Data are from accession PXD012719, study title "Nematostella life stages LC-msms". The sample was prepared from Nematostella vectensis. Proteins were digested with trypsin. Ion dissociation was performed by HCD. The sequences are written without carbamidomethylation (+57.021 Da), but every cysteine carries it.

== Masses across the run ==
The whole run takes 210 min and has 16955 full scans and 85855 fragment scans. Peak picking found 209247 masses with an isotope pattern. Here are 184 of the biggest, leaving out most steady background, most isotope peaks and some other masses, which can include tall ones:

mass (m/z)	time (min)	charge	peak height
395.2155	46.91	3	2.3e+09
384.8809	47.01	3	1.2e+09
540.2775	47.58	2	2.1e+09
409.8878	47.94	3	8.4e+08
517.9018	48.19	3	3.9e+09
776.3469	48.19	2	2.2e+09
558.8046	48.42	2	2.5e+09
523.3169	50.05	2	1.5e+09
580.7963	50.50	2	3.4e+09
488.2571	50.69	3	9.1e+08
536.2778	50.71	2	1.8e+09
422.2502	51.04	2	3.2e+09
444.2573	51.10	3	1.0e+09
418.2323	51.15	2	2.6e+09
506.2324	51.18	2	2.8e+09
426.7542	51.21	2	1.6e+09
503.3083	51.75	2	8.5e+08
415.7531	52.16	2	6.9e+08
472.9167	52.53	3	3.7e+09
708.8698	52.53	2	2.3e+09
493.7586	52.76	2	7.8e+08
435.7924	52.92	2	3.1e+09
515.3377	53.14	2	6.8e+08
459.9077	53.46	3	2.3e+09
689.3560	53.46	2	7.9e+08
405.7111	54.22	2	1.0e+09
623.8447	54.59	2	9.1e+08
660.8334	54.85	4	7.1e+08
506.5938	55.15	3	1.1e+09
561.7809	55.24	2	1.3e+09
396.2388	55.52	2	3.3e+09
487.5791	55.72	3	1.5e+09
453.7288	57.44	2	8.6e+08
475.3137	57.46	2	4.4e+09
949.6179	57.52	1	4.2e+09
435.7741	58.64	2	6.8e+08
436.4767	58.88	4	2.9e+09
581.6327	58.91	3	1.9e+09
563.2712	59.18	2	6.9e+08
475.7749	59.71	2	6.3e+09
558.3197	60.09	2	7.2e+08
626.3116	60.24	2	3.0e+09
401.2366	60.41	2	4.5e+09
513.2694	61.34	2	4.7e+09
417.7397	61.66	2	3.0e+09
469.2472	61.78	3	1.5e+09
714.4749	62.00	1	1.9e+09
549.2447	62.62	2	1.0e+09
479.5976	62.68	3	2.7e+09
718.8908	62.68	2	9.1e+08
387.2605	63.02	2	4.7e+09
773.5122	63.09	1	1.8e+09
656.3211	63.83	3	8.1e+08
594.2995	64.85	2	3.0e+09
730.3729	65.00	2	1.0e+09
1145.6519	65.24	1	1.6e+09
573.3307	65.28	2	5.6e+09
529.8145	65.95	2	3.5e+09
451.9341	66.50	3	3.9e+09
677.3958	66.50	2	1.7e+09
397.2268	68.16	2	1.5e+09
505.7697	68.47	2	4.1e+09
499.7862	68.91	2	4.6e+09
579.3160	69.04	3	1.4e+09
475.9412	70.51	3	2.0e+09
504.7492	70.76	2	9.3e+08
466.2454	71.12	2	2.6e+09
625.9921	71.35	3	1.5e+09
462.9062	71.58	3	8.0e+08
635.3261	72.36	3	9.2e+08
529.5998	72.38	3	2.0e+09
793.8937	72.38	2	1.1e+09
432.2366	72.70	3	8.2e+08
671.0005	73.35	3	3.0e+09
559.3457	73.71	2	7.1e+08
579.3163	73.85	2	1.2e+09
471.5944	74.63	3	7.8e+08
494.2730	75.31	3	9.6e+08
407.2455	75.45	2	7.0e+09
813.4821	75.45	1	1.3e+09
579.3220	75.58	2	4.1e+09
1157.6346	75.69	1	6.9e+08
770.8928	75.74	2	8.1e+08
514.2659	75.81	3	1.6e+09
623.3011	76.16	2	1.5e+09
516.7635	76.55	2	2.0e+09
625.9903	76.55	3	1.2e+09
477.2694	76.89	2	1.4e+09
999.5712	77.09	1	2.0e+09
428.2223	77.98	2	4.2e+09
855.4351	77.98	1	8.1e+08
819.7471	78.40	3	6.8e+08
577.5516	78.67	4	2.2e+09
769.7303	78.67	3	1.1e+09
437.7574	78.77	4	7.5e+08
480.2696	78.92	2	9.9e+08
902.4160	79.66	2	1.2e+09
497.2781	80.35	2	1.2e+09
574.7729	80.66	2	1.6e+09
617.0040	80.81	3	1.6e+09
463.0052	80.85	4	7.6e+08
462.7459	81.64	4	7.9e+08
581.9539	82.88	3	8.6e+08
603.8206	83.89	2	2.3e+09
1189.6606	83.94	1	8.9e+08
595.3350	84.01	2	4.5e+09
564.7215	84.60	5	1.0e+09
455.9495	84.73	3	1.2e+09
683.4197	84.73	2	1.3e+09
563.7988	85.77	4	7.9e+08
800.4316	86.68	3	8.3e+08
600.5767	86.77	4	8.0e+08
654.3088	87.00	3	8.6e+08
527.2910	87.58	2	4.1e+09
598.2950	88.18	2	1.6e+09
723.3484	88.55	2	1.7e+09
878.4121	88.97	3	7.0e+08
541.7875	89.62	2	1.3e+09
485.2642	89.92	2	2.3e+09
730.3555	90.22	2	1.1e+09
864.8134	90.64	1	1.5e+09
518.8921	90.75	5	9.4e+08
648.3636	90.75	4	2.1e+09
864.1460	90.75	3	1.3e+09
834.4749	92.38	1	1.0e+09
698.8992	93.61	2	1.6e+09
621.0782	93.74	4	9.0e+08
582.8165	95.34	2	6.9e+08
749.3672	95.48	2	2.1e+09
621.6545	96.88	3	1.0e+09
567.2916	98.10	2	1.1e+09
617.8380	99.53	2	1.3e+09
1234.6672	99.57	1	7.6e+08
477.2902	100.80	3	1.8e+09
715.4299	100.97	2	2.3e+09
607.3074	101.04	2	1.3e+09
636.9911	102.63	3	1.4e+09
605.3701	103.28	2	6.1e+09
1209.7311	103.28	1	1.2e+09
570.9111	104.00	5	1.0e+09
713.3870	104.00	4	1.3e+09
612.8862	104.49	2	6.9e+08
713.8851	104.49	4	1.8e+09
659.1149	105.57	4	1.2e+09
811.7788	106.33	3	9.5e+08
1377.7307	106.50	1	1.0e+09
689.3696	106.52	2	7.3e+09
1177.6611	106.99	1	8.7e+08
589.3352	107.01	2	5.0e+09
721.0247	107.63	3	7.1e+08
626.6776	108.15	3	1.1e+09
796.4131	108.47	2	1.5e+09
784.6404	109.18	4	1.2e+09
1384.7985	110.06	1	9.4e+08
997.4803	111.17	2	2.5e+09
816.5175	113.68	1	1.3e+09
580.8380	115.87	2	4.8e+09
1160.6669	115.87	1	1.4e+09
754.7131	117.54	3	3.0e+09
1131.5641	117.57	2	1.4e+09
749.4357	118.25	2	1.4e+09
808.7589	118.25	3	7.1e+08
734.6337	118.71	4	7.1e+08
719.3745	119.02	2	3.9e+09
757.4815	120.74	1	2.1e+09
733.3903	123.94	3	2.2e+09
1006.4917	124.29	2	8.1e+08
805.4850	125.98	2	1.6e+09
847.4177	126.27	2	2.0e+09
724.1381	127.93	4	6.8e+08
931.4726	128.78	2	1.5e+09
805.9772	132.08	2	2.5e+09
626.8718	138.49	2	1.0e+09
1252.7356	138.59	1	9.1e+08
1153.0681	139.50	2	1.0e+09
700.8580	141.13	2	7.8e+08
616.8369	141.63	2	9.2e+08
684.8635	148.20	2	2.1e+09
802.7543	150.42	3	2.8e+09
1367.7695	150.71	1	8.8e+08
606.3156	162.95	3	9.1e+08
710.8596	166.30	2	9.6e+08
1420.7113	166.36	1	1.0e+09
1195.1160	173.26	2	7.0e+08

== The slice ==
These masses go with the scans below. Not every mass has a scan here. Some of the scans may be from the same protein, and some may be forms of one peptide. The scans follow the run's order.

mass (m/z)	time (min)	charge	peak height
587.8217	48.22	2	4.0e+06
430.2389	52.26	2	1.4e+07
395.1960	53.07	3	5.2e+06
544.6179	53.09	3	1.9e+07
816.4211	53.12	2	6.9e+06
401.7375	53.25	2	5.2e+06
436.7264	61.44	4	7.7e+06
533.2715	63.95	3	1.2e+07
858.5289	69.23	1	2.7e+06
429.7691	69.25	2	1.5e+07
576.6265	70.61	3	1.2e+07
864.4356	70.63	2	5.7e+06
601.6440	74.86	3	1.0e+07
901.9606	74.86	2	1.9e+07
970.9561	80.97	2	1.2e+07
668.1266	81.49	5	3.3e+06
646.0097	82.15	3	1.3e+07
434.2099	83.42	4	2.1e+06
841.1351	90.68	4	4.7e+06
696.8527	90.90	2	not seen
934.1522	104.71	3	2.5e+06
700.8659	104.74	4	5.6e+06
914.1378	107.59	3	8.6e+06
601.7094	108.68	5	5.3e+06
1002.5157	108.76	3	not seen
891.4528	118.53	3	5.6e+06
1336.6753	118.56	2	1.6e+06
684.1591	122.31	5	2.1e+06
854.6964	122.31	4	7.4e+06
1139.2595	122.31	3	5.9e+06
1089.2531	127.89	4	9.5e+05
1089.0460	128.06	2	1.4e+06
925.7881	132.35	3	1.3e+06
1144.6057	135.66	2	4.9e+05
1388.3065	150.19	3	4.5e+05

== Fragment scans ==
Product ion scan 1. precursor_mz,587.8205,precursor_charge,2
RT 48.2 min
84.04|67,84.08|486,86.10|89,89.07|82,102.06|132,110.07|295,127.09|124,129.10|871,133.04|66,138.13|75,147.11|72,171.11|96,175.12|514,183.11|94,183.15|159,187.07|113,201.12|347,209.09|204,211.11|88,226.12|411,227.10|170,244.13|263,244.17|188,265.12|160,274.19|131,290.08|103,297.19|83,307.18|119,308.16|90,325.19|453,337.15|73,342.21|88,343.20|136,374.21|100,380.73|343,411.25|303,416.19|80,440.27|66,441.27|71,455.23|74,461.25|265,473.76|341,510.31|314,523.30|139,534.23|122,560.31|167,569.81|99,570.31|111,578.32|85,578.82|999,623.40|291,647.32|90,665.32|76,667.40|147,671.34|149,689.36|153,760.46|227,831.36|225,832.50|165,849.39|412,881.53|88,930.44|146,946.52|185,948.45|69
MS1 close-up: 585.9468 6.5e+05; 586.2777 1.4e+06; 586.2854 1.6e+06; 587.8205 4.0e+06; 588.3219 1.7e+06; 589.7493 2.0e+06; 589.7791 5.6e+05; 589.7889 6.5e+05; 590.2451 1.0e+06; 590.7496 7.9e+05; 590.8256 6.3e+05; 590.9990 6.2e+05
Peptide candidates: {"EVGEHLVHVR": 0.99}
Fragment annotation:
84.04  imm. E-H2O
86.10  imm. L/I
102.06  a1
110.07  imm. H
175.12  y1
187.07  internal GE
201.12  a2
211.11  b2-H2O
274.19  y2
380.73  y6++
411.25  y3
473.76  y8++
510.31  y4
523.30  y9++
534.23  b5-H2O
578.82  parent-H2O++
623.40  y5
647.32  b6-H2O
665.32  b6
760.46  y6
946.52  y8

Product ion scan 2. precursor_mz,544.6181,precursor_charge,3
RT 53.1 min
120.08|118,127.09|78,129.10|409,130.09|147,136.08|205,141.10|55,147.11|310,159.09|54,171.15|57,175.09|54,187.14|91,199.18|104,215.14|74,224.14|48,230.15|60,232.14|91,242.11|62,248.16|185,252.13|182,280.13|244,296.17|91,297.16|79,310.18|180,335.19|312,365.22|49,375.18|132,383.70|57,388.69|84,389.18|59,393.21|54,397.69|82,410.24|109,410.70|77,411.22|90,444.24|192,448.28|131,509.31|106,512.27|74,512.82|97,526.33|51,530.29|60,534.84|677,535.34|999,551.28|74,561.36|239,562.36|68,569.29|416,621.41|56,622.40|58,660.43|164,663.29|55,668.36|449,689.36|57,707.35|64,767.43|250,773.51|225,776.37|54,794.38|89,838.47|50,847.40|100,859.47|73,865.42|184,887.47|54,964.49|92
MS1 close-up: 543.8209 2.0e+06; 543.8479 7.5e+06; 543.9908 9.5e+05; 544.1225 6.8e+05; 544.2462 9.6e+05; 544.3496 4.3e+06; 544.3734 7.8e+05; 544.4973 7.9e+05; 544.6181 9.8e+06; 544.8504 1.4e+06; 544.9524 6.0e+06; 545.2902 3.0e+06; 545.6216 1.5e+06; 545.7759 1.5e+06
Peptide candidates: {"LLDHNNSAVVGTTYK": 0.99}
Fragment annotation:
129.10  y1-H2O
130.09  y1-NH3
136.08  imm. Y
147.11  y1
199.18  a2
297.16  b5++
310.18  y2
388.69  b7-H2O++
389.18  b7-NH3++
393.21  y3-H2O
397.69  b7++
411.22  y3
512.27  y4
551.28  y5-H2O
569.29  y5
668.36  y6
707.35  b6
767.43  y7
776.37  b7-H2O
794.38  b7
838.47  y8
847.40  b8-H2O
865.42  b8
964.49  b9

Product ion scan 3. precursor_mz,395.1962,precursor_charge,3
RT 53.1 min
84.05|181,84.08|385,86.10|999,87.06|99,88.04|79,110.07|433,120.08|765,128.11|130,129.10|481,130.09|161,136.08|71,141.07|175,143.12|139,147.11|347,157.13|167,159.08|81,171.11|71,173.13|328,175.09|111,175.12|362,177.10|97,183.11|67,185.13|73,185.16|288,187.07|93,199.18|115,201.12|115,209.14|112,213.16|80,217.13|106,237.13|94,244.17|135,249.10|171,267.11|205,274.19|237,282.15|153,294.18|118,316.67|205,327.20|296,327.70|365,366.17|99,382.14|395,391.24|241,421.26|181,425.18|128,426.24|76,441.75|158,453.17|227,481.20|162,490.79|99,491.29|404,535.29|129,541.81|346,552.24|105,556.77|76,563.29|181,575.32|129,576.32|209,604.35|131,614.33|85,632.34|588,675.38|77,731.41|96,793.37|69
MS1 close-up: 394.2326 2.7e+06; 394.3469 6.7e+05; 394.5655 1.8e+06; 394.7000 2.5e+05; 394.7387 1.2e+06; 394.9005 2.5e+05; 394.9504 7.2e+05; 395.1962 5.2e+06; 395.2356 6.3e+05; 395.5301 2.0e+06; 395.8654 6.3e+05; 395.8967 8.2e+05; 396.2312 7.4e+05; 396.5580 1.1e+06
Peptide candidates: {"ADEHVPGSPFK": 0.99}
Fragment annotation:
84.05  imm. E-H2O
84.08  imm. K-NH3
88.04  imm. D
110.07  imm. H
120.08  imm. F
129.10  y1-H2O
130.09  y1-NH3
147.11  y1
159.08  a2
187.07  b2
294.18  y2
316.67  y6++
382.14  internal DEH
391.24  y3
425.18  a4
453.17  b4
481.20  internal DEHV
535.29  y5
552.24  b5
556.77  y10++
614.33  y6-H2O
632.34  y6
731.41  y7

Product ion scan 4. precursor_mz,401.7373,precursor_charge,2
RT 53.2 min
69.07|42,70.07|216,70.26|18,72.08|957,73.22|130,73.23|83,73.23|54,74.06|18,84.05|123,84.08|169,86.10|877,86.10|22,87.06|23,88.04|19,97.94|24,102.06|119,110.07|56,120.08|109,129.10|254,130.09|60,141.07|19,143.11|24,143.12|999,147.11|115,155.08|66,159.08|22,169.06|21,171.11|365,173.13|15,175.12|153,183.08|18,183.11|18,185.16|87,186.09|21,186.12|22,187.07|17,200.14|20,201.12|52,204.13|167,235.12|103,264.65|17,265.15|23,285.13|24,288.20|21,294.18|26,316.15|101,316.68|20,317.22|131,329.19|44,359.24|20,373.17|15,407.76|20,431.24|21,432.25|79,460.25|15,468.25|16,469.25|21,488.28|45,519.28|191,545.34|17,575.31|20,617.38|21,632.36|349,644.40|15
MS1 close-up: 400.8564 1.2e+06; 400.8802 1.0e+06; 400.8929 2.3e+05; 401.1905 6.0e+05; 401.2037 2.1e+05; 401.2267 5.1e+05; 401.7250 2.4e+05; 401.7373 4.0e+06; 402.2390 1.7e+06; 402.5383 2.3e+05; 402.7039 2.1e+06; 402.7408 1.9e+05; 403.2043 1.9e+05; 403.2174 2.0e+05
Peptide candidates: {"AVISDLGK": 0.99}
Fragment annotation:
72.08  imm. V
84.08  imm. K-NH3
86.10  imm. L/I
88.04  imm. D
129.10  y1-H2O
130.09  y1-NH3
143.12  a2
147.11  y1
171.11  b2
173.13  internal IS-CO
183.11  internal IS-H2O
186.12  y2-H2O
201.12  internal IS
204.13  y2
316.15  internal ISD
316.68  y6++
317.22  y3
373.17  internal SDLG
432.25  y4
468.25  b5-H2O
519.28  y5
632.36  y6

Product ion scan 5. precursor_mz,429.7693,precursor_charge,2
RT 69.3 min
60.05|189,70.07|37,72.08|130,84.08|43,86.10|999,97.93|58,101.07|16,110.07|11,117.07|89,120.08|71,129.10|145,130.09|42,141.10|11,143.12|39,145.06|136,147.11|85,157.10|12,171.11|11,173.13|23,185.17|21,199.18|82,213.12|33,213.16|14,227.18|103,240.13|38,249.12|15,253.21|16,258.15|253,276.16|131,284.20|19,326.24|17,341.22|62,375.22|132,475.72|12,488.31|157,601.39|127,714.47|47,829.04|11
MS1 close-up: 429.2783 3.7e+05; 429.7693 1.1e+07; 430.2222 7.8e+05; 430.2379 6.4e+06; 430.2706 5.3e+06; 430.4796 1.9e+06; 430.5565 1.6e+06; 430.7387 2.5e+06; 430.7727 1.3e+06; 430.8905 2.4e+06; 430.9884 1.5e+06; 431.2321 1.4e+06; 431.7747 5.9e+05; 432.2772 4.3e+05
Peptide candidates: {"SGLLLVEK": 0.99}
Fragment annotation:
60.05  a1
72.08  imm. V
84.08  imm. K-NH3
86.10  imm. L/I
117.07  a2
129.10  y1-H2O
130.09  y1-NH3
143.12  internal GL-CO
145.06  b2
147.11  y1
171.11  internal GL
185.17  internal LV-CO
199.18  internal LL-CO
213.16  internal LV
227.18  internal LL
240.13  b3-H2O
258.15  b3
276.16  y2
284.20  internal GLL
326.24  internal LLV
375.22  y3
488.31  y4
601.39  y5
714.47  y6

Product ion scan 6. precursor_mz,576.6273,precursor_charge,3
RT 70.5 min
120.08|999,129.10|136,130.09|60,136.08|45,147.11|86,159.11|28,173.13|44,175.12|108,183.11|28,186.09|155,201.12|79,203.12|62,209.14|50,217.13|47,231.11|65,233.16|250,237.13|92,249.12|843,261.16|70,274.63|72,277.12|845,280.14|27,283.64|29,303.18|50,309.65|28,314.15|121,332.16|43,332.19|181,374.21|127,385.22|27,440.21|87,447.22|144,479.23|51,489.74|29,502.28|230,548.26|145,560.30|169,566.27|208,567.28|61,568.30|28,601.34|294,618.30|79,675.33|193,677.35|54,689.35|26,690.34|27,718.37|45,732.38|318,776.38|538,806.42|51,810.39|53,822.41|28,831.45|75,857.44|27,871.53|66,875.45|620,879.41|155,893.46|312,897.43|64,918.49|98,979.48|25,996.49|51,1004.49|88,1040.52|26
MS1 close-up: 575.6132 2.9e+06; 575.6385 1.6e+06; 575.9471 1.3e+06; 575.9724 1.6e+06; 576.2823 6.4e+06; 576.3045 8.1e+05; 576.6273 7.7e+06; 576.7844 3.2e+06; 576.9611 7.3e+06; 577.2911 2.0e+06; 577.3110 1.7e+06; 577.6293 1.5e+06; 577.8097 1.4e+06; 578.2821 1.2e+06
Peptide candidates: {"HVQNSPFSVMVQAQR": 0.99}
Fragment annotation:
120.08  imm. F
175.12  y1
209.14  a2
231.11  b4-H2O++
237.13  b2
274.63  b5-H2O++
283.64  b5++
303.18  y2
332.16  b6++
374.21  y3
440.21  b8-H2O++
479.23  b4
489.74  b9-H2O++
502.28  y4
548.26  b5-H2O
566.27  b5
601.34  y5
732.38  y6
810.39  b7
831.45  y7
879.41  b8-H2O
897.43  b8
918.49  y8
996.49  b9

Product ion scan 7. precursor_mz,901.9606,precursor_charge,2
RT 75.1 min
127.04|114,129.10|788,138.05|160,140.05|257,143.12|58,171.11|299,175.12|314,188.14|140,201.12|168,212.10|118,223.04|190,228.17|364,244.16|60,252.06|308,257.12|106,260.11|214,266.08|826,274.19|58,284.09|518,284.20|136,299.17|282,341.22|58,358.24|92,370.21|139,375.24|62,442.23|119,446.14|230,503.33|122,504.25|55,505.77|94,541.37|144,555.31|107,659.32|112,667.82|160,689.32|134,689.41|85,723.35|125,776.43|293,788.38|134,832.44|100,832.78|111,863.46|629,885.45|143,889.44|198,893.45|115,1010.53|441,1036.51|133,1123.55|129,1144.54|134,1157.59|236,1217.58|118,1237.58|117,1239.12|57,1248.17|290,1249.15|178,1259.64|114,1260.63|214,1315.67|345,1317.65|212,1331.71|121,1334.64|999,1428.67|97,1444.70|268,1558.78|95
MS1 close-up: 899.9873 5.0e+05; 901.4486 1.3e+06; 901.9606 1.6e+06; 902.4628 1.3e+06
Peptide candidates: {"AVLGQPNSFTVNASNAGR": 0.99}
Fragment annotation:
143.12  a2
171.11  b2
175.12  y1
284.20  b3
299.17  internal LGQ
341.22  b4
504.25  y5
659.32  y13-NH3++
667.82  y13++
689.32  y7
723.35  y14-NH3++
889.44  y9
893.45  parent-NH3++
1036.51  y10
1123.55  y11
1237.58  y12
1334.64  y13
1444.70  y14-H2O
Probably mixed in: VKENSAQQMQIEGTFFSSGETVKR, charge 3, m/z 901.11; its peaks: b2 228.17, y4 503.33, y7 776.43, y8 863.46, b8 885.45, y9 1010.53, b10 1144.54, y10 1157.59, y12 1315.67

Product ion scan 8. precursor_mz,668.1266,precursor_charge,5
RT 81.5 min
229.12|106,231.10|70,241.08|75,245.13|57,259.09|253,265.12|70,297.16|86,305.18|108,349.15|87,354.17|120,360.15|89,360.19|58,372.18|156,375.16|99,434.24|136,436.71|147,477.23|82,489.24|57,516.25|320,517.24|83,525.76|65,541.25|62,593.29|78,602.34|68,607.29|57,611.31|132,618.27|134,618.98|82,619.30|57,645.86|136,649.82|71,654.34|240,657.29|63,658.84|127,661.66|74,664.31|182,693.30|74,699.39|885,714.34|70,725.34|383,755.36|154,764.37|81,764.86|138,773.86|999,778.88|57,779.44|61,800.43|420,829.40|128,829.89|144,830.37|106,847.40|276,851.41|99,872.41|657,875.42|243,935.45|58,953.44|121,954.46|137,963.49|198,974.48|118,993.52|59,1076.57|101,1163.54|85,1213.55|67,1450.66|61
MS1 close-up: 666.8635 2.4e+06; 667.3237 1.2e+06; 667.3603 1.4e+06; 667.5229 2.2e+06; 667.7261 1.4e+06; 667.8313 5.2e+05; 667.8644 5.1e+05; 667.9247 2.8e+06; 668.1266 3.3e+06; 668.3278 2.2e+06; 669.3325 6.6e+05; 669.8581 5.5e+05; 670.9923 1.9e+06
Peptide candidates: {"FAGQHIPDSPYNVTIFPPSGHLQHSEGDASK at M+3": 0.98}
Fragment annotation:
305.18  y3
375.16  internal PYN
477.23  y5
516.25  y15+++
517.24  b10-NH3++
525.76  b10++
541.25  b5
607.29  b11++
654.34  b6
664.31  b12++
693.30  y7
725.34  y14++
755.36  b14-H2O++
764.37  b14++
764.86  y15-H2O++
773.86  y15++
830.37  y8
847.40  y16++
935.45  b9-H2O
953.44  b9
954.46  y18++
1213.55  b11

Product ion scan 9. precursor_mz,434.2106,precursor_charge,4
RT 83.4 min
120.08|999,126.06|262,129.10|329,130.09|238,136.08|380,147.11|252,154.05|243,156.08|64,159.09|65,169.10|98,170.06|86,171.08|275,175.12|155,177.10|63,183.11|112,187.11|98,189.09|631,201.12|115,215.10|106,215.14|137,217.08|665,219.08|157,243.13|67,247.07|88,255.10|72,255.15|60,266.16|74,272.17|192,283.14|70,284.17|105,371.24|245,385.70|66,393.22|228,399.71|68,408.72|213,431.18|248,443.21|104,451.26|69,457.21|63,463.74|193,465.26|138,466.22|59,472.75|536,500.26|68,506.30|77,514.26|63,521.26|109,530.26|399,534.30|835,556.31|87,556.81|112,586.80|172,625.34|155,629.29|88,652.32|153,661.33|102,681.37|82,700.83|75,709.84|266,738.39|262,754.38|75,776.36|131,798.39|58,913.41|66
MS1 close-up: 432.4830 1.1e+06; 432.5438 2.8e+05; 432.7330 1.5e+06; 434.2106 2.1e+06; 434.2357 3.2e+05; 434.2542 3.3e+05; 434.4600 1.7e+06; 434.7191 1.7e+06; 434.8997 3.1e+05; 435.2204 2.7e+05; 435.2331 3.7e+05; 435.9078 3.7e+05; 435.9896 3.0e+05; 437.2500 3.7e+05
Peptide candidates: {"SEVDMLDIRDEFHK": 0.99}
Fragment annotation:
120.08  imm. F
129.10  y1-H2O
130.09  y1-NH3
147.11  y1
187.11  internal VD-CO
189.09  a2
215.10  internal VD
217.08  b2
219.08  internal DM-CO
247.07  internal DM
266.16  y2-H2O
284.17  y2
431.18  b4
463.74  y7-H2O++
472.75  y7++
514.26  internal IRDE
521.26  b9-H2O++
530.26  b9++
586.80  y9++
652.32  y10++
700.83  y11-H2O++
709.84  y11++

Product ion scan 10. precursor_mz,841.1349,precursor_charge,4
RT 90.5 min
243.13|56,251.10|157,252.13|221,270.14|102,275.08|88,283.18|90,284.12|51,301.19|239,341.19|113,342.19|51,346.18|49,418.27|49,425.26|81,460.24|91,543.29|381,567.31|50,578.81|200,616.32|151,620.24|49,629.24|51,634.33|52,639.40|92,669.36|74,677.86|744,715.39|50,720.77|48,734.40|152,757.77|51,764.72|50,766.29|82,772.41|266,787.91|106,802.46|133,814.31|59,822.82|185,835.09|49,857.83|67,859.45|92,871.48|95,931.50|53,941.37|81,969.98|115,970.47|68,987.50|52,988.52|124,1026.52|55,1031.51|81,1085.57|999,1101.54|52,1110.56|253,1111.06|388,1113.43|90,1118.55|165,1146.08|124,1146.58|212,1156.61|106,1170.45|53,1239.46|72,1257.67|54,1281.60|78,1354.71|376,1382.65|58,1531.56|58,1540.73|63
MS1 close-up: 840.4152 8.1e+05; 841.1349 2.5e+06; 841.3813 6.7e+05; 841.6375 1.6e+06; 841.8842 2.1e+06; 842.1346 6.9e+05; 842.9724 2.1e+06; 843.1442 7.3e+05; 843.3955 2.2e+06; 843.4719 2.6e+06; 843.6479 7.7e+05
Peptide candidates: {"AEITCHDNGDGSCNISYLPTAPGEYTIHIR": 0.99}
Fragment annotation:
243.13  internal EI
251.10  internal SY
252.13  internal PTA-H2O
270.14  internal PTA
275.08  internal CN
284.12  internal PGE
425.26  y3
543.29  y9++
578.81  y10++
620.24  b12-H2O++
629.24  b12++
639.40  y5
677.86  y12++
734.40  y13++
757.77  b14-NH3++
766.29  b14++
802.46  y6
814.31  b15-NH3++
822.82  b15++
857.83  b16-NH3++
859.45  y15++
931.50  y7
941.37  b8
988.52  y8
1085.57  y9
1113.43  b10
1156.61  y10
1170.45  b11
1239.46  b12-H2O
1257.67  y11
1354.71  y12
1531.56  b14

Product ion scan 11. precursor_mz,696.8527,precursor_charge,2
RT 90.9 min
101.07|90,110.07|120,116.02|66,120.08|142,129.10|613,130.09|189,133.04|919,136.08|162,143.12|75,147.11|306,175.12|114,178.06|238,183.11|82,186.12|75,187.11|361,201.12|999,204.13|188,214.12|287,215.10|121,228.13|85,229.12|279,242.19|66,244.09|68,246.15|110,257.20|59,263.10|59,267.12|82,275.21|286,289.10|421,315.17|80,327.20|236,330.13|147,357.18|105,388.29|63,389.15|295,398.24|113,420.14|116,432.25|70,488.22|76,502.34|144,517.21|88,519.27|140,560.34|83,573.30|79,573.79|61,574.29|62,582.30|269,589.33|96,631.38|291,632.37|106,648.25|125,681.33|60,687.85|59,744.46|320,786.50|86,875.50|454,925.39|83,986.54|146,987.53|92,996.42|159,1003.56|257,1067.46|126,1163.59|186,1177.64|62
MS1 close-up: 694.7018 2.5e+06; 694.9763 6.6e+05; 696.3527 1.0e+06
Peptide candidates: {"DLCQMIENIKK at M+1": 0.99}
Fragment annotation:
101.07  imm. Q
129.10  y1-H2O
130.09  y1-NH3
133.04  imm. C(cam)
147.11  y1
201.12  a2
228.13  internal NI
229.12  b2
242.19  internal IK
244.09  internal EN
257.20  y2-H2O
275.21  y2
289.10  internal CQ
357.18  internal IEN
388.29  y3
389.15  b3
420.14  internal CQM
488.22  internal MIEN
502.34  y4
517.21  b4
573.30  y9-H2O++
573.79  y9-NH3++
574.29  y9-NH3++ M+1
582.30  y9++
631.38  y5
648.25  b5
744.46  y6
875.50  y7
986.54  y8-NH3
1003.56  y8
1163.59  y9

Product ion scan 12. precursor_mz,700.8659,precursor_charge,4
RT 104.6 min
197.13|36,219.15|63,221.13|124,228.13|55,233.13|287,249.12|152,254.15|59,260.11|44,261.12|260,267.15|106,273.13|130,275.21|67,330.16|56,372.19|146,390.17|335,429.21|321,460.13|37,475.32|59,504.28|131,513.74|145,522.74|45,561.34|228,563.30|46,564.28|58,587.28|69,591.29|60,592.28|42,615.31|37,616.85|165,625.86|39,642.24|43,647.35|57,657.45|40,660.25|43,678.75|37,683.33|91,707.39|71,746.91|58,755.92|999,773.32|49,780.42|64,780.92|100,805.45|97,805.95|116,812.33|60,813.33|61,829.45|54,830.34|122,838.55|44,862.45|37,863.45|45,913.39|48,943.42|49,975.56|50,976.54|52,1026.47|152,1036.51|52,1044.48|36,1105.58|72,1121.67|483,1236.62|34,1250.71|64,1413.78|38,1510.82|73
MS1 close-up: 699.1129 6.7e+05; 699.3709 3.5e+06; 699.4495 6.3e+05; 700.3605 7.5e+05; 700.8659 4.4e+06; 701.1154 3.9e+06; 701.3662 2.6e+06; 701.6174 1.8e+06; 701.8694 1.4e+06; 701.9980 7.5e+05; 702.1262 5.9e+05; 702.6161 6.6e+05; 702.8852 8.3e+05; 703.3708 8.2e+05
Peptide candidates: {"INDDDSLGITFVPYEPGEHLISIKK": 0.99}
Fragment annotation:
197.13  internal VP
221.13  internal TF-CO
228.13  b2
233.13  internal PY-CO
249.12  internal TF
261.12  internal PY
275.21  y2
390.17  internal PYE
460.13  internal NDDD
475.32  y4
504.28  y13+++
561.34  y10++
616.85  y11-H2O++
625.86  y11++
642.24  b6-H2O
647.35  internal PGEHLI
660.25  b6
707.39  y12++
746.91  y13-H2O++
755.92  y13++
773.32  b7
805.45  y14++
805.95  y14++ M+1
812.33  b8-H2O
813.33  b8-NH3
830.34  b8
838.55  y7
943.42  b9
1026.47  b10-H2O
1044.48  b10
1121.67  y10
1250.71  y11
1413.78  y12
1510.82  y13

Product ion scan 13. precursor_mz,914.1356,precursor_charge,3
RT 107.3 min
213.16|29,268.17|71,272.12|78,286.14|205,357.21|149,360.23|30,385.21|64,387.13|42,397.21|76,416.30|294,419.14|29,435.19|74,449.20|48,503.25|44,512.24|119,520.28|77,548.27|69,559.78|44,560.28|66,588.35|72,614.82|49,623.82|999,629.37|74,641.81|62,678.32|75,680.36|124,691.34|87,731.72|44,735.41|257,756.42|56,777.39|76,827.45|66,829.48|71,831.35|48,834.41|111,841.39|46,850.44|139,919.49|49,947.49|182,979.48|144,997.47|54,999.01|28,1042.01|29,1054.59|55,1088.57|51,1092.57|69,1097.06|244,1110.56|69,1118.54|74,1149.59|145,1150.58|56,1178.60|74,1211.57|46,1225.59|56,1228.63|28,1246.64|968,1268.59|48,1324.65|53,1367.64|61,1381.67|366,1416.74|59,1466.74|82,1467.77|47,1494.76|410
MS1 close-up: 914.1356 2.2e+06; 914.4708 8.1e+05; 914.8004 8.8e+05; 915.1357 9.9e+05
Peptide candidates: {"IGDVYPVGHTADVGIPGLEDFGDLRK": 0.99}
Fragment annotation:
268.17  internal GIP
272.12  internal GDV
286.14  b3
357.21  a4
385.21  b4
397.21  internal PGLE
416.30  y3
435.19  internal GDVY
512.24  internal PGLED
520.28  a5
548.27  b5
588.35  y5
614.82  y11-H2O++
623.82  y11++
680.36  y12++
691.34  b14++
735.41  y6
850.44  y7
979.48  y8
999.01  y19++
1088.57  y21-NH3++
1092.57  y9
1097.06  y21++
1110.56  b11
1149.59  y10
1178.60  y22++
1225.59  b12
1228.63  y11-H2O
1246.64  y11
1324.65  b13
1381.67  b14
1416.74  y13
1494.76  b15

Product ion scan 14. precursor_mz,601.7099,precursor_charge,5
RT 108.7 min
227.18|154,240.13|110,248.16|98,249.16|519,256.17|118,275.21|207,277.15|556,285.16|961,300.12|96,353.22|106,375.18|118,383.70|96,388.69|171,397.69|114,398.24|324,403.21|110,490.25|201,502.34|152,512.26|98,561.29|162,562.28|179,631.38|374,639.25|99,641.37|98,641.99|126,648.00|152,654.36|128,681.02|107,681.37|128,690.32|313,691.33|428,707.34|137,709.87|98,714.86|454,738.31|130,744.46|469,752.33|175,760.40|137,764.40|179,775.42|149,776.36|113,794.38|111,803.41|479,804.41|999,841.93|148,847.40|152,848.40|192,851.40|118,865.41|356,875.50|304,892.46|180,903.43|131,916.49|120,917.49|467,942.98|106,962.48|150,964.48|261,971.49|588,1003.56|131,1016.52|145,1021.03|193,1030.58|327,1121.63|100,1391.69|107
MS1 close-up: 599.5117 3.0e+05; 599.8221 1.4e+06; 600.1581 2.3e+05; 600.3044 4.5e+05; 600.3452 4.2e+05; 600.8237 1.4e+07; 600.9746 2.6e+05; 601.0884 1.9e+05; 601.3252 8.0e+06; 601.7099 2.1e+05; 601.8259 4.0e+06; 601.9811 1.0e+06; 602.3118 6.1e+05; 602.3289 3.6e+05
Against scan 2, this peptide measures about 1372.68 Da heavier. The peaks in common include that scan's b6, b7, b7++, b8 and b9.
Peptide candidates: {"LLDHNNSAVVGTTYKDLCQMIENIKK": 0.99}
Fragment annotation:
227.18  b2
240.13  b4++
256.17  internal VVG
275.21  y2
388.69  b7-H2O++
397.69  b7++
502.34  y4
631.38  y5
648.00  y16+++
681.02  y17+++
690.32  b6-NH3
707.34  b6
744.46  y6
760.40  y12++
776.36  b7-H2O
794.38  b7
841.93  y13++
847.40  b8-H2O
848.40  b8-NH3
865.41  b8
875.50  y7
892.46  y14++
942.98  y15++
962.48  y16-H2O++
964.48  b9
971.49  y16++
1003.56  y8
1021.03  y17++
1391.69  y11

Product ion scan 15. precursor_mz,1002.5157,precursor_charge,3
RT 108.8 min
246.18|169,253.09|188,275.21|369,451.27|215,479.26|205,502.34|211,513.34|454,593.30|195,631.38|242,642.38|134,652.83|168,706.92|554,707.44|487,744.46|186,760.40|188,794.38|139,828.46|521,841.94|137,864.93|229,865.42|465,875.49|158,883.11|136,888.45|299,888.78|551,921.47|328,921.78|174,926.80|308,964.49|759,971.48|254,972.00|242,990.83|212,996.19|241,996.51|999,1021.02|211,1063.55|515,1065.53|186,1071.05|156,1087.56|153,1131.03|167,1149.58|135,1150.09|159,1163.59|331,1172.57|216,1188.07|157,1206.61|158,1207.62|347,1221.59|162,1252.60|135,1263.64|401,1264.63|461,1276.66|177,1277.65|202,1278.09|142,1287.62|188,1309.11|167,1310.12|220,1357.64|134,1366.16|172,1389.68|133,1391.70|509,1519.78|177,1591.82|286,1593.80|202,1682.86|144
Peptide candidates: {"LLDHNNSAVVGTTYKDLCQMIENIKK at M+1": 0.99}
Fragment annotation:
253.09  internal DH
275.21  y2
451.27  a4
479.26  b4
502.34  y4
593.30  b5
631.38  y5
652.83  b13-H2O++
744.46  y6
760.40  y12++
794.38  b7
841.94  y13++
864.93  b16++
865.42  b8
875.49  y7
888.45  y23+++
888.78  y23+++ M+1
921.47  b17++
964.49  b9
971.48  y16++
996.19  parent-H2O+++
996.51  parent-NH3+++
1021.02  y17++
1063.55  b10
1065.53  b19++
1131.03  b20++
1149.58  y20++
1163.59  y9
1206.61  y21++
1263.64  y22++
1276.66  y10
1309.11  b23++
1389.68  y24++
1391.70  y11
1519.78  y12
1682.86  y13

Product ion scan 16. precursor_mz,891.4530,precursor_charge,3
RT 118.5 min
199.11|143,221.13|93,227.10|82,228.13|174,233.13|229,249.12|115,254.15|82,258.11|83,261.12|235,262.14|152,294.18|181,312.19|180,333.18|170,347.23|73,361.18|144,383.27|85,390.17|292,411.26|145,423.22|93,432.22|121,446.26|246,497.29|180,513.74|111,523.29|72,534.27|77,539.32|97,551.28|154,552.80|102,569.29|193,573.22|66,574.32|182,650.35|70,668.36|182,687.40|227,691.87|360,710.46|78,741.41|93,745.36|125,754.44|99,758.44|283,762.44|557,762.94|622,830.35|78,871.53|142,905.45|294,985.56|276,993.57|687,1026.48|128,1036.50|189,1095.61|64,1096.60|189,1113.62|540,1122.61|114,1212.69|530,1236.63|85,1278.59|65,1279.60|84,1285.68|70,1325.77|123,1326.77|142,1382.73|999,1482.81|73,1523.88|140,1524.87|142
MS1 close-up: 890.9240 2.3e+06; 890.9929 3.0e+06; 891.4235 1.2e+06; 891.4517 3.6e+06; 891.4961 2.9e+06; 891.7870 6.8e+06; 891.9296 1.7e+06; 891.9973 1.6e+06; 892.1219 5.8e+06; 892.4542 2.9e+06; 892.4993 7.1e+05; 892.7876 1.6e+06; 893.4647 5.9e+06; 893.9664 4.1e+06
Against scan 12, the neutral mass is about 128.10 Da lighter. Recurring here: that scan's b2 and b8. Moved by the same mass, divided by the ion's charge: scan 12's y4 to 347.23 (y3 here), y7 to 710.46 (y6 here), y10 to 993.57 (y9 here), y10++ to 497.29 (y9++ here), y11 to 1122.61 (y10 here).
Peptide candidates: {"INDDDSLGITFVPYEPGEHLISIK": 0.90}
Fragment annotation:
228.13  b2
347.23  y3
390.17  internal PYE
497.29  y9++
534.27  internal PGEHL
552.80  y10-H2O++
573.22  b5
691.87  y12++
710.46  y6
741.41  y13++
830.35  b8
993.57  y9
1026.48  b10-H2O
1122.61  y10
1285.68  y11
1382.73  y12
Probably mixed in: GAEPTLVQNLALQLADK, charge 2, m/z 890.99; its peaks: b3 258.11, y2 262.14, y3 333.18, y4 446.26, b6 569.29, y5 574.32, b7 668.36, y6 687.40, y7 758.44, y8 871.53, y9 985.56, y10 1113.62, y11 1212.69, y12 1325.77, y14 1523.88

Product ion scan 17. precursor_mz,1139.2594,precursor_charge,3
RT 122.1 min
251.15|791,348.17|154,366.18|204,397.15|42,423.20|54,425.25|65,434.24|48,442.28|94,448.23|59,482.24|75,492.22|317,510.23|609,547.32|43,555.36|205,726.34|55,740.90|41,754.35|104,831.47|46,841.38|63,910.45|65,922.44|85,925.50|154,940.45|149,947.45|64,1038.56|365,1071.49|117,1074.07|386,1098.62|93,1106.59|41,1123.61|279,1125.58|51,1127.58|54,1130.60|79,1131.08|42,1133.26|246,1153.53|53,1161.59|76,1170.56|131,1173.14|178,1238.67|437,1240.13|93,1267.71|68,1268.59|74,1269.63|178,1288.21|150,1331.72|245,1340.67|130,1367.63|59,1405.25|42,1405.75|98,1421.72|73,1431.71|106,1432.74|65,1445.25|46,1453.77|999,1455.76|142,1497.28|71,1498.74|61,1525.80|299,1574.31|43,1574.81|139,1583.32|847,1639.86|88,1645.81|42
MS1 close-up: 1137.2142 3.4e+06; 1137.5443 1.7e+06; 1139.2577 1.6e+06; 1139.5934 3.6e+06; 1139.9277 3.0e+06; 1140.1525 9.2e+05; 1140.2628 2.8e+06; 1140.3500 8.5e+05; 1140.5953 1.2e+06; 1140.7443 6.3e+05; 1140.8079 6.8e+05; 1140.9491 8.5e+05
Peptide candidates: {"HIDGSPFSVMVVAPEANAIGRPCGVGLEIPGLR": 0.99}
Fragment annotation:
251.15  b2
348.17  b3-H2O
366.18  b3
423.20  b4
425.25  y4-NH3
442.28  y4
482.24  a5
492.22  b5-H2O
510.23  b5
555.36  y5
740.90  y14++
754.35  b7
841.38  b8
922.44  b9-H2O
925.50  y18++
940.45  b9
1038.56  y20++
1071.49  b10
1074.07  y21++
1123.61  y22++
1133.26  parent-H2O+++
1170.56  b11
1173.14  y23++
1238.67  y24++
1269.63  b12
1288.21  y25++
1331.72  y26++
1340.67  b13
1405.25  y27++
1405.75  y27++ M+1
1445.25  y28-NH3++
1453.77  y28++
1497.28  y29++
1525.80  y30++
1574.31  y31-H2O++
1574.81  y31-NH3++
1583.32  y31++
1639.86  y32++

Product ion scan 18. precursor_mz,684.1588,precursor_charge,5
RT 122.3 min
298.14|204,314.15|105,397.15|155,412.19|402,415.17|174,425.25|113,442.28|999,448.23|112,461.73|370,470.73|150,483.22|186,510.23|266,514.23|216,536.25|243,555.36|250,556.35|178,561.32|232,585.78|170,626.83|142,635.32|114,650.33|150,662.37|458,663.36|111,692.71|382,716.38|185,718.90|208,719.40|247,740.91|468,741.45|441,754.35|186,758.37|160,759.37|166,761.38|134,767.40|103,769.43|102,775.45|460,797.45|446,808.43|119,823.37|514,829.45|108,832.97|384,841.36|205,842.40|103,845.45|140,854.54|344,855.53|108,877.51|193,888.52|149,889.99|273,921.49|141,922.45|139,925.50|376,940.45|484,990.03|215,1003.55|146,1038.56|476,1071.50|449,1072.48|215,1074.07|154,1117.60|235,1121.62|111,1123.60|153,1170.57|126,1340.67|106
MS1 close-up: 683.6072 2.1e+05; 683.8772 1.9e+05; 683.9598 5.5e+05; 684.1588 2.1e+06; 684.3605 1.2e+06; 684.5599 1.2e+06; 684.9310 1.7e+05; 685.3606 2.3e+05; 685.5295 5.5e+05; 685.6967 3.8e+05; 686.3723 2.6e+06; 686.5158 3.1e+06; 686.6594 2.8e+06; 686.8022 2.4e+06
Peptide candidates: {"HIDGSPFSVMVVAPEANAIGRPCGVGLEIPGLR at M+1": 0.90}
Fragment annotation:
298.14  internal APE
412.19  b8-H2O++
425.25  y4-NH3
442.28  y4
461.73  b9-H2O++
470.73  b9++
483.22  internal PEANA
510.23  b5
536.25  b10++
555.36  y5
585.78  b11++
635.32  b12++
692.71  y20+++
716.38  y21+++
740.91  y14++
754.35  b7
797.45  y15++
823.37  b8-H2O
832.97  y16++
889.99  y17++
922.45  b9-H2O
925.50  y18++
940.45  b9
990.03  y19++
1038.56  y20++
1071.50  b10
1074.07  y21++
1123.60  y22++
1170.57  b11
1340.67  b13

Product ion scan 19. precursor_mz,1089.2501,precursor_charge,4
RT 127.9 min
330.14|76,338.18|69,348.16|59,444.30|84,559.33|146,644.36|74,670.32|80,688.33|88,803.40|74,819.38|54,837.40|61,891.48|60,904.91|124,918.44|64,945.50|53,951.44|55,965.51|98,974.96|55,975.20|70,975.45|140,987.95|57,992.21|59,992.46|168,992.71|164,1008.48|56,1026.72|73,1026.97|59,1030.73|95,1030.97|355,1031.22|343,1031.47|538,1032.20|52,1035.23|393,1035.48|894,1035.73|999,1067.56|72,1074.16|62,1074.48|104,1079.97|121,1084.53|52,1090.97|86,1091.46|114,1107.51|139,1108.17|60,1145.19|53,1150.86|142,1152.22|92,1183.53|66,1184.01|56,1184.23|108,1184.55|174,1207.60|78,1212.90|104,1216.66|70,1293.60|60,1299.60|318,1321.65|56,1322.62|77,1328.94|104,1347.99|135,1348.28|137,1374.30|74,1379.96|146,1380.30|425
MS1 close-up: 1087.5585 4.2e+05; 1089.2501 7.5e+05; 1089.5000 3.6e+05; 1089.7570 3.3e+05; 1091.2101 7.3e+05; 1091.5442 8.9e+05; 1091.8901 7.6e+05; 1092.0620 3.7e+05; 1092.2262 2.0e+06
Peptide candidates: {"DVPGSPYSVMVEAAEAVNAVGKPCDCCLPGRFDEDDLRR at M+2": 0.60, "DVPGSPYSVMVEAAEAVN[Deamidated]AVGKPCDCCLPGRFDEDDLRR at M+1": 0.25}
The extra dalton could be deamidation or an isotope peak.
Fragment annotation (top candidate):
444.30  y3
559.33  y4
803.40  y6
904.91  y14++
918.44  y7
1035.23  y37++++
1035.48  y37++++ M+1
1035.73  y37++++ M+2
1074.16  y28+++
1090.97  y17++
1150.86  y30+++
1183.53  y19++
1212.90  y32+++
1299.60  y34+++
1379.96  y37+++
1380.30  y37+++ M+1

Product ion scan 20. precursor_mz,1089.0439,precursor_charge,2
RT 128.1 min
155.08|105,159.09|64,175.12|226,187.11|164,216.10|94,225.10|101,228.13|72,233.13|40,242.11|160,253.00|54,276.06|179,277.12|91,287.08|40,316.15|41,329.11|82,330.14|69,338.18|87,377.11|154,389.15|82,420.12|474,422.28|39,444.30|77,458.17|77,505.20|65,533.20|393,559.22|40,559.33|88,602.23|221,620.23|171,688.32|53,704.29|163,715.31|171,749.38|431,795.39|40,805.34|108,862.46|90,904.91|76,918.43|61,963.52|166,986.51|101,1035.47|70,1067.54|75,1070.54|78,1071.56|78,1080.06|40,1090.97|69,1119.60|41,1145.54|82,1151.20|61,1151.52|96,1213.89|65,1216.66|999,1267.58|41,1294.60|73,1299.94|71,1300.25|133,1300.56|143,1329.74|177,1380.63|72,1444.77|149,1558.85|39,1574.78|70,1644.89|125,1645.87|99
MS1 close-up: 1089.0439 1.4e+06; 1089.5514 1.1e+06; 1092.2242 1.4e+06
Peptide candidates: {"[Carbamyl]-TCDLSLDIPGVTLPDDFKK": 0.90}
Fragment annotation:
155.08  internal PG
276.06  internal CD
287.08  b2-H2O
316.15  internal DLS
389.15  internal CDL
420.12  b3
422.28  y3
505.20  a4
533.20  b4
602.23  b5-H2O
620.23  b5
715.31  b6-H2O
749.38  y6
862.46  y7
963.52  y8
1119.60  y10
1216.66  y11
1329.74  y12
1444.77  y13
1644.89  y15

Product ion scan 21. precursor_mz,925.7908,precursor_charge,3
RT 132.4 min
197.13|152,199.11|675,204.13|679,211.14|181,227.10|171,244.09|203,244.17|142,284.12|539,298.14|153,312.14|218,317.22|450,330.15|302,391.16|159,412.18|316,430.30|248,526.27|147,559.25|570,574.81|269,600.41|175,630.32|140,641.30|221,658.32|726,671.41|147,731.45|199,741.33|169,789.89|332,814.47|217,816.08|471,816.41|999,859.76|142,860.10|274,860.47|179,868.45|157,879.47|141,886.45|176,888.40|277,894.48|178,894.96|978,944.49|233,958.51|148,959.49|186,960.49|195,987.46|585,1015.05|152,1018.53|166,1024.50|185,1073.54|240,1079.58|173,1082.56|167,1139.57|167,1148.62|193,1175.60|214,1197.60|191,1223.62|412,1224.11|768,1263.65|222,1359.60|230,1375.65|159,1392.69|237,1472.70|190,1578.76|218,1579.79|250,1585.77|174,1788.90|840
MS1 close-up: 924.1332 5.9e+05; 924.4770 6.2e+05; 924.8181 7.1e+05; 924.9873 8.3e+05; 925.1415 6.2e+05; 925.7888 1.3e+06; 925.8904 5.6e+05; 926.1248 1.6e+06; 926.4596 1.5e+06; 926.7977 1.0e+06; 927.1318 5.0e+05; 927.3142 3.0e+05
Peptide candidates: {"TPMPADQFVPIWEDCKEMGLLLGK": 0.99}
Fragment annotation:
197.13  internal VP
199.11  b2
204.13  y2
211.14  internal PI
244.09  internal DQ
284.12  internal PAD
312.14  b3-H2O
317.22  y3
330.15  b3
391.16  internal DQF
412.18  internal PADQ
430.30  y4
526.27  internal PIWE
559.25  internal PADQF
574.81  y10++
600.41  y6
641.30  internal PIWED
658.32  internal PADQFV
731.45  y7
741.33  b7
789.89  y13++
816.08  y21+++
816.41  y21+++ M+1
859.76  y22+++
860.10  y22+++ M+1
886.45  y15-NH3++
888.40  b8
894.96  y15++
944.49  y16++
987.46  b9
1073.54  y18-NH3++
1139.57  y19++
1148.62  y10
1197.60  b11
1223.62  y21++
1224.11  y21++ M+1
1263.65  y11
1375.65  y12-NH3
1392.69  y12
1578.76  y13
1788.90  y15

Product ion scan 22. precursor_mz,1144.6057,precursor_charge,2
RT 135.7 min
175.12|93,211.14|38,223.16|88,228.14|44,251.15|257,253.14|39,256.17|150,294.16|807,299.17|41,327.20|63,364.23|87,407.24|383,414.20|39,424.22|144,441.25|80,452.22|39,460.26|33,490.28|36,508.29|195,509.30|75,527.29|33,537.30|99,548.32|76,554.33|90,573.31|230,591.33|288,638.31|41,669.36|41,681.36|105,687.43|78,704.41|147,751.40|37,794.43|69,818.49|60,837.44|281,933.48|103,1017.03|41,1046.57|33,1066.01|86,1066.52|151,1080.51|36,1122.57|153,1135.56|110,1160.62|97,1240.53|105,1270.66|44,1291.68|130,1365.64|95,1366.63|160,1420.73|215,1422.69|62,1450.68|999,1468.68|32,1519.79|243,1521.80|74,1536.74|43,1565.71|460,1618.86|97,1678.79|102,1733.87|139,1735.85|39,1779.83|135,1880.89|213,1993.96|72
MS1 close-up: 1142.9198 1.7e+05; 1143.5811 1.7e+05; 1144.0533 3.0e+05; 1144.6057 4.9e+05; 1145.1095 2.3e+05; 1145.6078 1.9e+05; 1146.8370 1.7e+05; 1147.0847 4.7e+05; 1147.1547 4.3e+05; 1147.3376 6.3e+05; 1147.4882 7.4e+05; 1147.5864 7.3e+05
Peptide candidates: {"AAIANLDVVEMNLDMAKDLLK at M+1": 0.99}
Fragment annotation:
256.17  b3
299.17  internal IAN
327.20  b4
414.20  internal ANLD
424.22  b5-NH3
441.25  b5
537.30  b6-NH3
554.33  b6
669.36  b7
687.43  y6
751.40  b8-NH3
818.49  y7
1046.57  y9
1160.62  y10
1291.68  y11
1420.73  y12
1519.79  y13
1618.86  y14
1733.87  y15

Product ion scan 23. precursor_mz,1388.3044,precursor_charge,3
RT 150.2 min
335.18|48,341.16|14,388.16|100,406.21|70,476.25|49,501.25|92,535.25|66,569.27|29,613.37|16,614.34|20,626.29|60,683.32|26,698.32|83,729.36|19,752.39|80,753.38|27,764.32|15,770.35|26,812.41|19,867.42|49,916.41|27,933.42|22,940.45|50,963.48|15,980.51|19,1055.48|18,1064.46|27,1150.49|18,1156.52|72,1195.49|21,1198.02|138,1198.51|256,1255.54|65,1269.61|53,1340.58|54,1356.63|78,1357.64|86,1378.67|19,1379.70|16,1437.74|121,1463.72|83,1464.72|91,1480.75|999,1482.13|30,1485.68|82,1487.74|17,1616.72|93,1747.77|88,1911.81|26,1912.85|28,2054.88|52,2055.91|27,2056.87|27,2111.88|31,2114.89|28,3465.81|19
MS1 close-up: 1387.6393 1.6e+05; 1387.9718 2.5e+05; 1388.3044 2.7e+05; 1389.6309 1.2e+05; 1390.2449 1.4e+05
Peptide candidates: unknown

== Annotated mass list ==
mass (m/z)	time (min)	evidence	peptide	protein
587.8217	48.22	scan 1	EVGEHLVHVR	Calponin-homology (CH) domain-containing protein (A7RNL3)
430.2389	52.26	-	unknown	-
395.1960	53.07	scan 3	ADEHVPGSPFK	Calponin-homology (CH) domain-containing protein (A7RNL3)
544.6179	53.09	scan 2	LLDHNNSAVVGTTYK	Caprin-1 dimerization domain-containing protein (A7SK30)
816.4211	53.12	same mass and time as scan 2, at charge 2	LLDHNNSAVVGTTYK	Caprin-1 dimerization domain-containing protein (A7SK30)
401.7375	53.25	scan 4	AVISDLGK	Calponin-homology (CH) domain-containing protein (A7RNL3)
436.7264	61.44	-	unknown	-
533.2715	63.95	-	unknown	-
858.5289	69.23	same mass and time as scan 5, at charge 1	SGLLLVEK	Caprin-1 dimerization domain-containing protein (A7SK30)
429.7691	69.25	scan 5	SGLLLVEK	Caprin-1 dimerization domain-containing protein (A7SK30)
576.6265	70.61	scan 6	HVQNSPFSVMVQAQR	Calponin-homology (CH) domain-containing protein (A7RNL3)
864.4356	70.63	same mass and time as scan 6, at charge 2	HVQNSPFSVMVQAQR	Calponin-homology (CH) domain-containing protein (A7RNL3)
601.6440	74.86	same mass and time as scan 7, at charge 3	AVLGQPNSFTVNASNAGR	Calponin-homology (CH) domain-containing protein (A7RNL3)
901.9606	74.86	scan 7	AVLGQPNSFTVNASNAGR	Calponin-homology (CH) domain-containing protein (A7RNL3)
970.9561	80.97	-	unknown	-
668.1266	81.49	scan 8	FAGQHIPDSPYNVTIFPPSGHLQHSEGDASK at M+3	Calponin-homology (CH) domain-containing protein (A7RNL3)
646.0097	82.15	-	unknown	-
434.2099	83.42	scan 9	SEVDMLDIRDEFHK	Annexin (A7SW86)
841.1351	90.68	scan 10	AEITCHDNGDGSCNISYLPTAPGEYTIHIR	Calponin-homology (CH) domain-containing protein (A7RNL3)
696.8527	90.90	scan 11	DLCQMIENIKK at M+1	Caprin-1 dimerization domain-containing protein (A7SK30)
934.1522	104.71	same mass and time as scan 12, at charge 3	INDDDSLGITFVPYEPGEHLISIKK	Calponin-homology (CH) domain-containing protein (A7RNL3)
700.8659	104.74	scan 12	INDDDSLGITFVPYEPGEHLISIKK	Calponin-homology (CH) domain-containing protein (A7RNL3)
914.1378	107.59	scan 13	IGDVYPVGHTADVGIPGLEDFGDLRK	Calponin-homology (CH) domain-containing protein (A7RNL3)
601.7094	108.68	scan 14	LLDHNNSAVVGTTYKDLCQMIENIKK	Caprin-1 dimerization domain-containing protein (A7SK30)
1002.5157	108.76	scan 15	LLDHNNSAVVGTTYKDLCQMIENIKK at M+1	Caprin-1 dimerization domain-containing protein (A7SK30)
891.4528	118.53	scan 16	INDDDSLGITFVPYEPGEHLISIK	Calponin-homology (CH) domain-containing protein (A7RNL3)
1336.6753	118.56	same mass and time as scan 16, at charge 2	INDDDSLGITFVPYEPGEHLISIK	Calponin-homology (CH) domain-containing protein (A7RNL3)
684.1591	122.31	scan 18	HIDGSPFSVMVVAPEANAIGRPCGVGLEIPGLR at M+1	Calponin-homology (CH) domain-containing protein (A7RNL3)
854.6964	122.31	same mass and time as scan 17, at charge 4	HIDGSPFSVMVVAPEANAIGRPCGVGLEIPGLR	Calponin-homology (CH) domain-containing protein (A7RNL3)
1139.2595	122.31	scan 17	HIDGSPFSVMVVAPEANAIGRPCGVGLEIPGLR	Calponin-homology (CH) domain-containing protein (A7RNL3)
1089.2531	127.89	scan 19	DVPGSPYSVMVEAAEAVNAVGKPCDCCLPGRFDEDDLRR at M+2 (uncertain)	Calponin-homology (CH) domain-containing protein (A7RNL3)
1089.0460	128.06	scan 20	[Carbamyl]-TCDLSLDIPGVTLPDDFKK	Calponin-homology (CH) domain-containing protein (A7RNL3)
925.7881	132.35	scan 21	TPMPADQFVPIWEDCKEMGLLLGK	Alanine--glyoxylate aminotransferase 2, mitochondrial (A7SMZ4)
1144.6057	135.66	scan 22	AAIANLDVVEMNLDMAKDLLK at M+1	Caprin-1 dimerization domain-containing protein (A7SK30)
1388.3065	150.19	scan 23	unknown	-

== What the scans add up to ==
- Scans 1, 3, 4, 6, 7, 8, 10, 12, 13, 16, 17, 18, 19 and 20: 13 peptides of Calponin-homology (CH) domain-containing protein (NEMVEDRAFT_v1g239614, A7RNL3). These scans cover residues 2203-2227, 2231-2271, 2482-2491, 2522-2540, 2589-2627, 2675-2707, 2854-2864, 3030-3059, 3128-3135, 3250-3280 and 3291-3308 of its 3367 residues.
- Scans 2, 5, 11, 14, 15 and 22: 5 peptides of Caprin-1 dimerization domain-containing protein (NEMVEDRAFT_v1g245801, A7SK30). These scans cover residues 23-30, 130-150 and 199-224 of its 452 residues.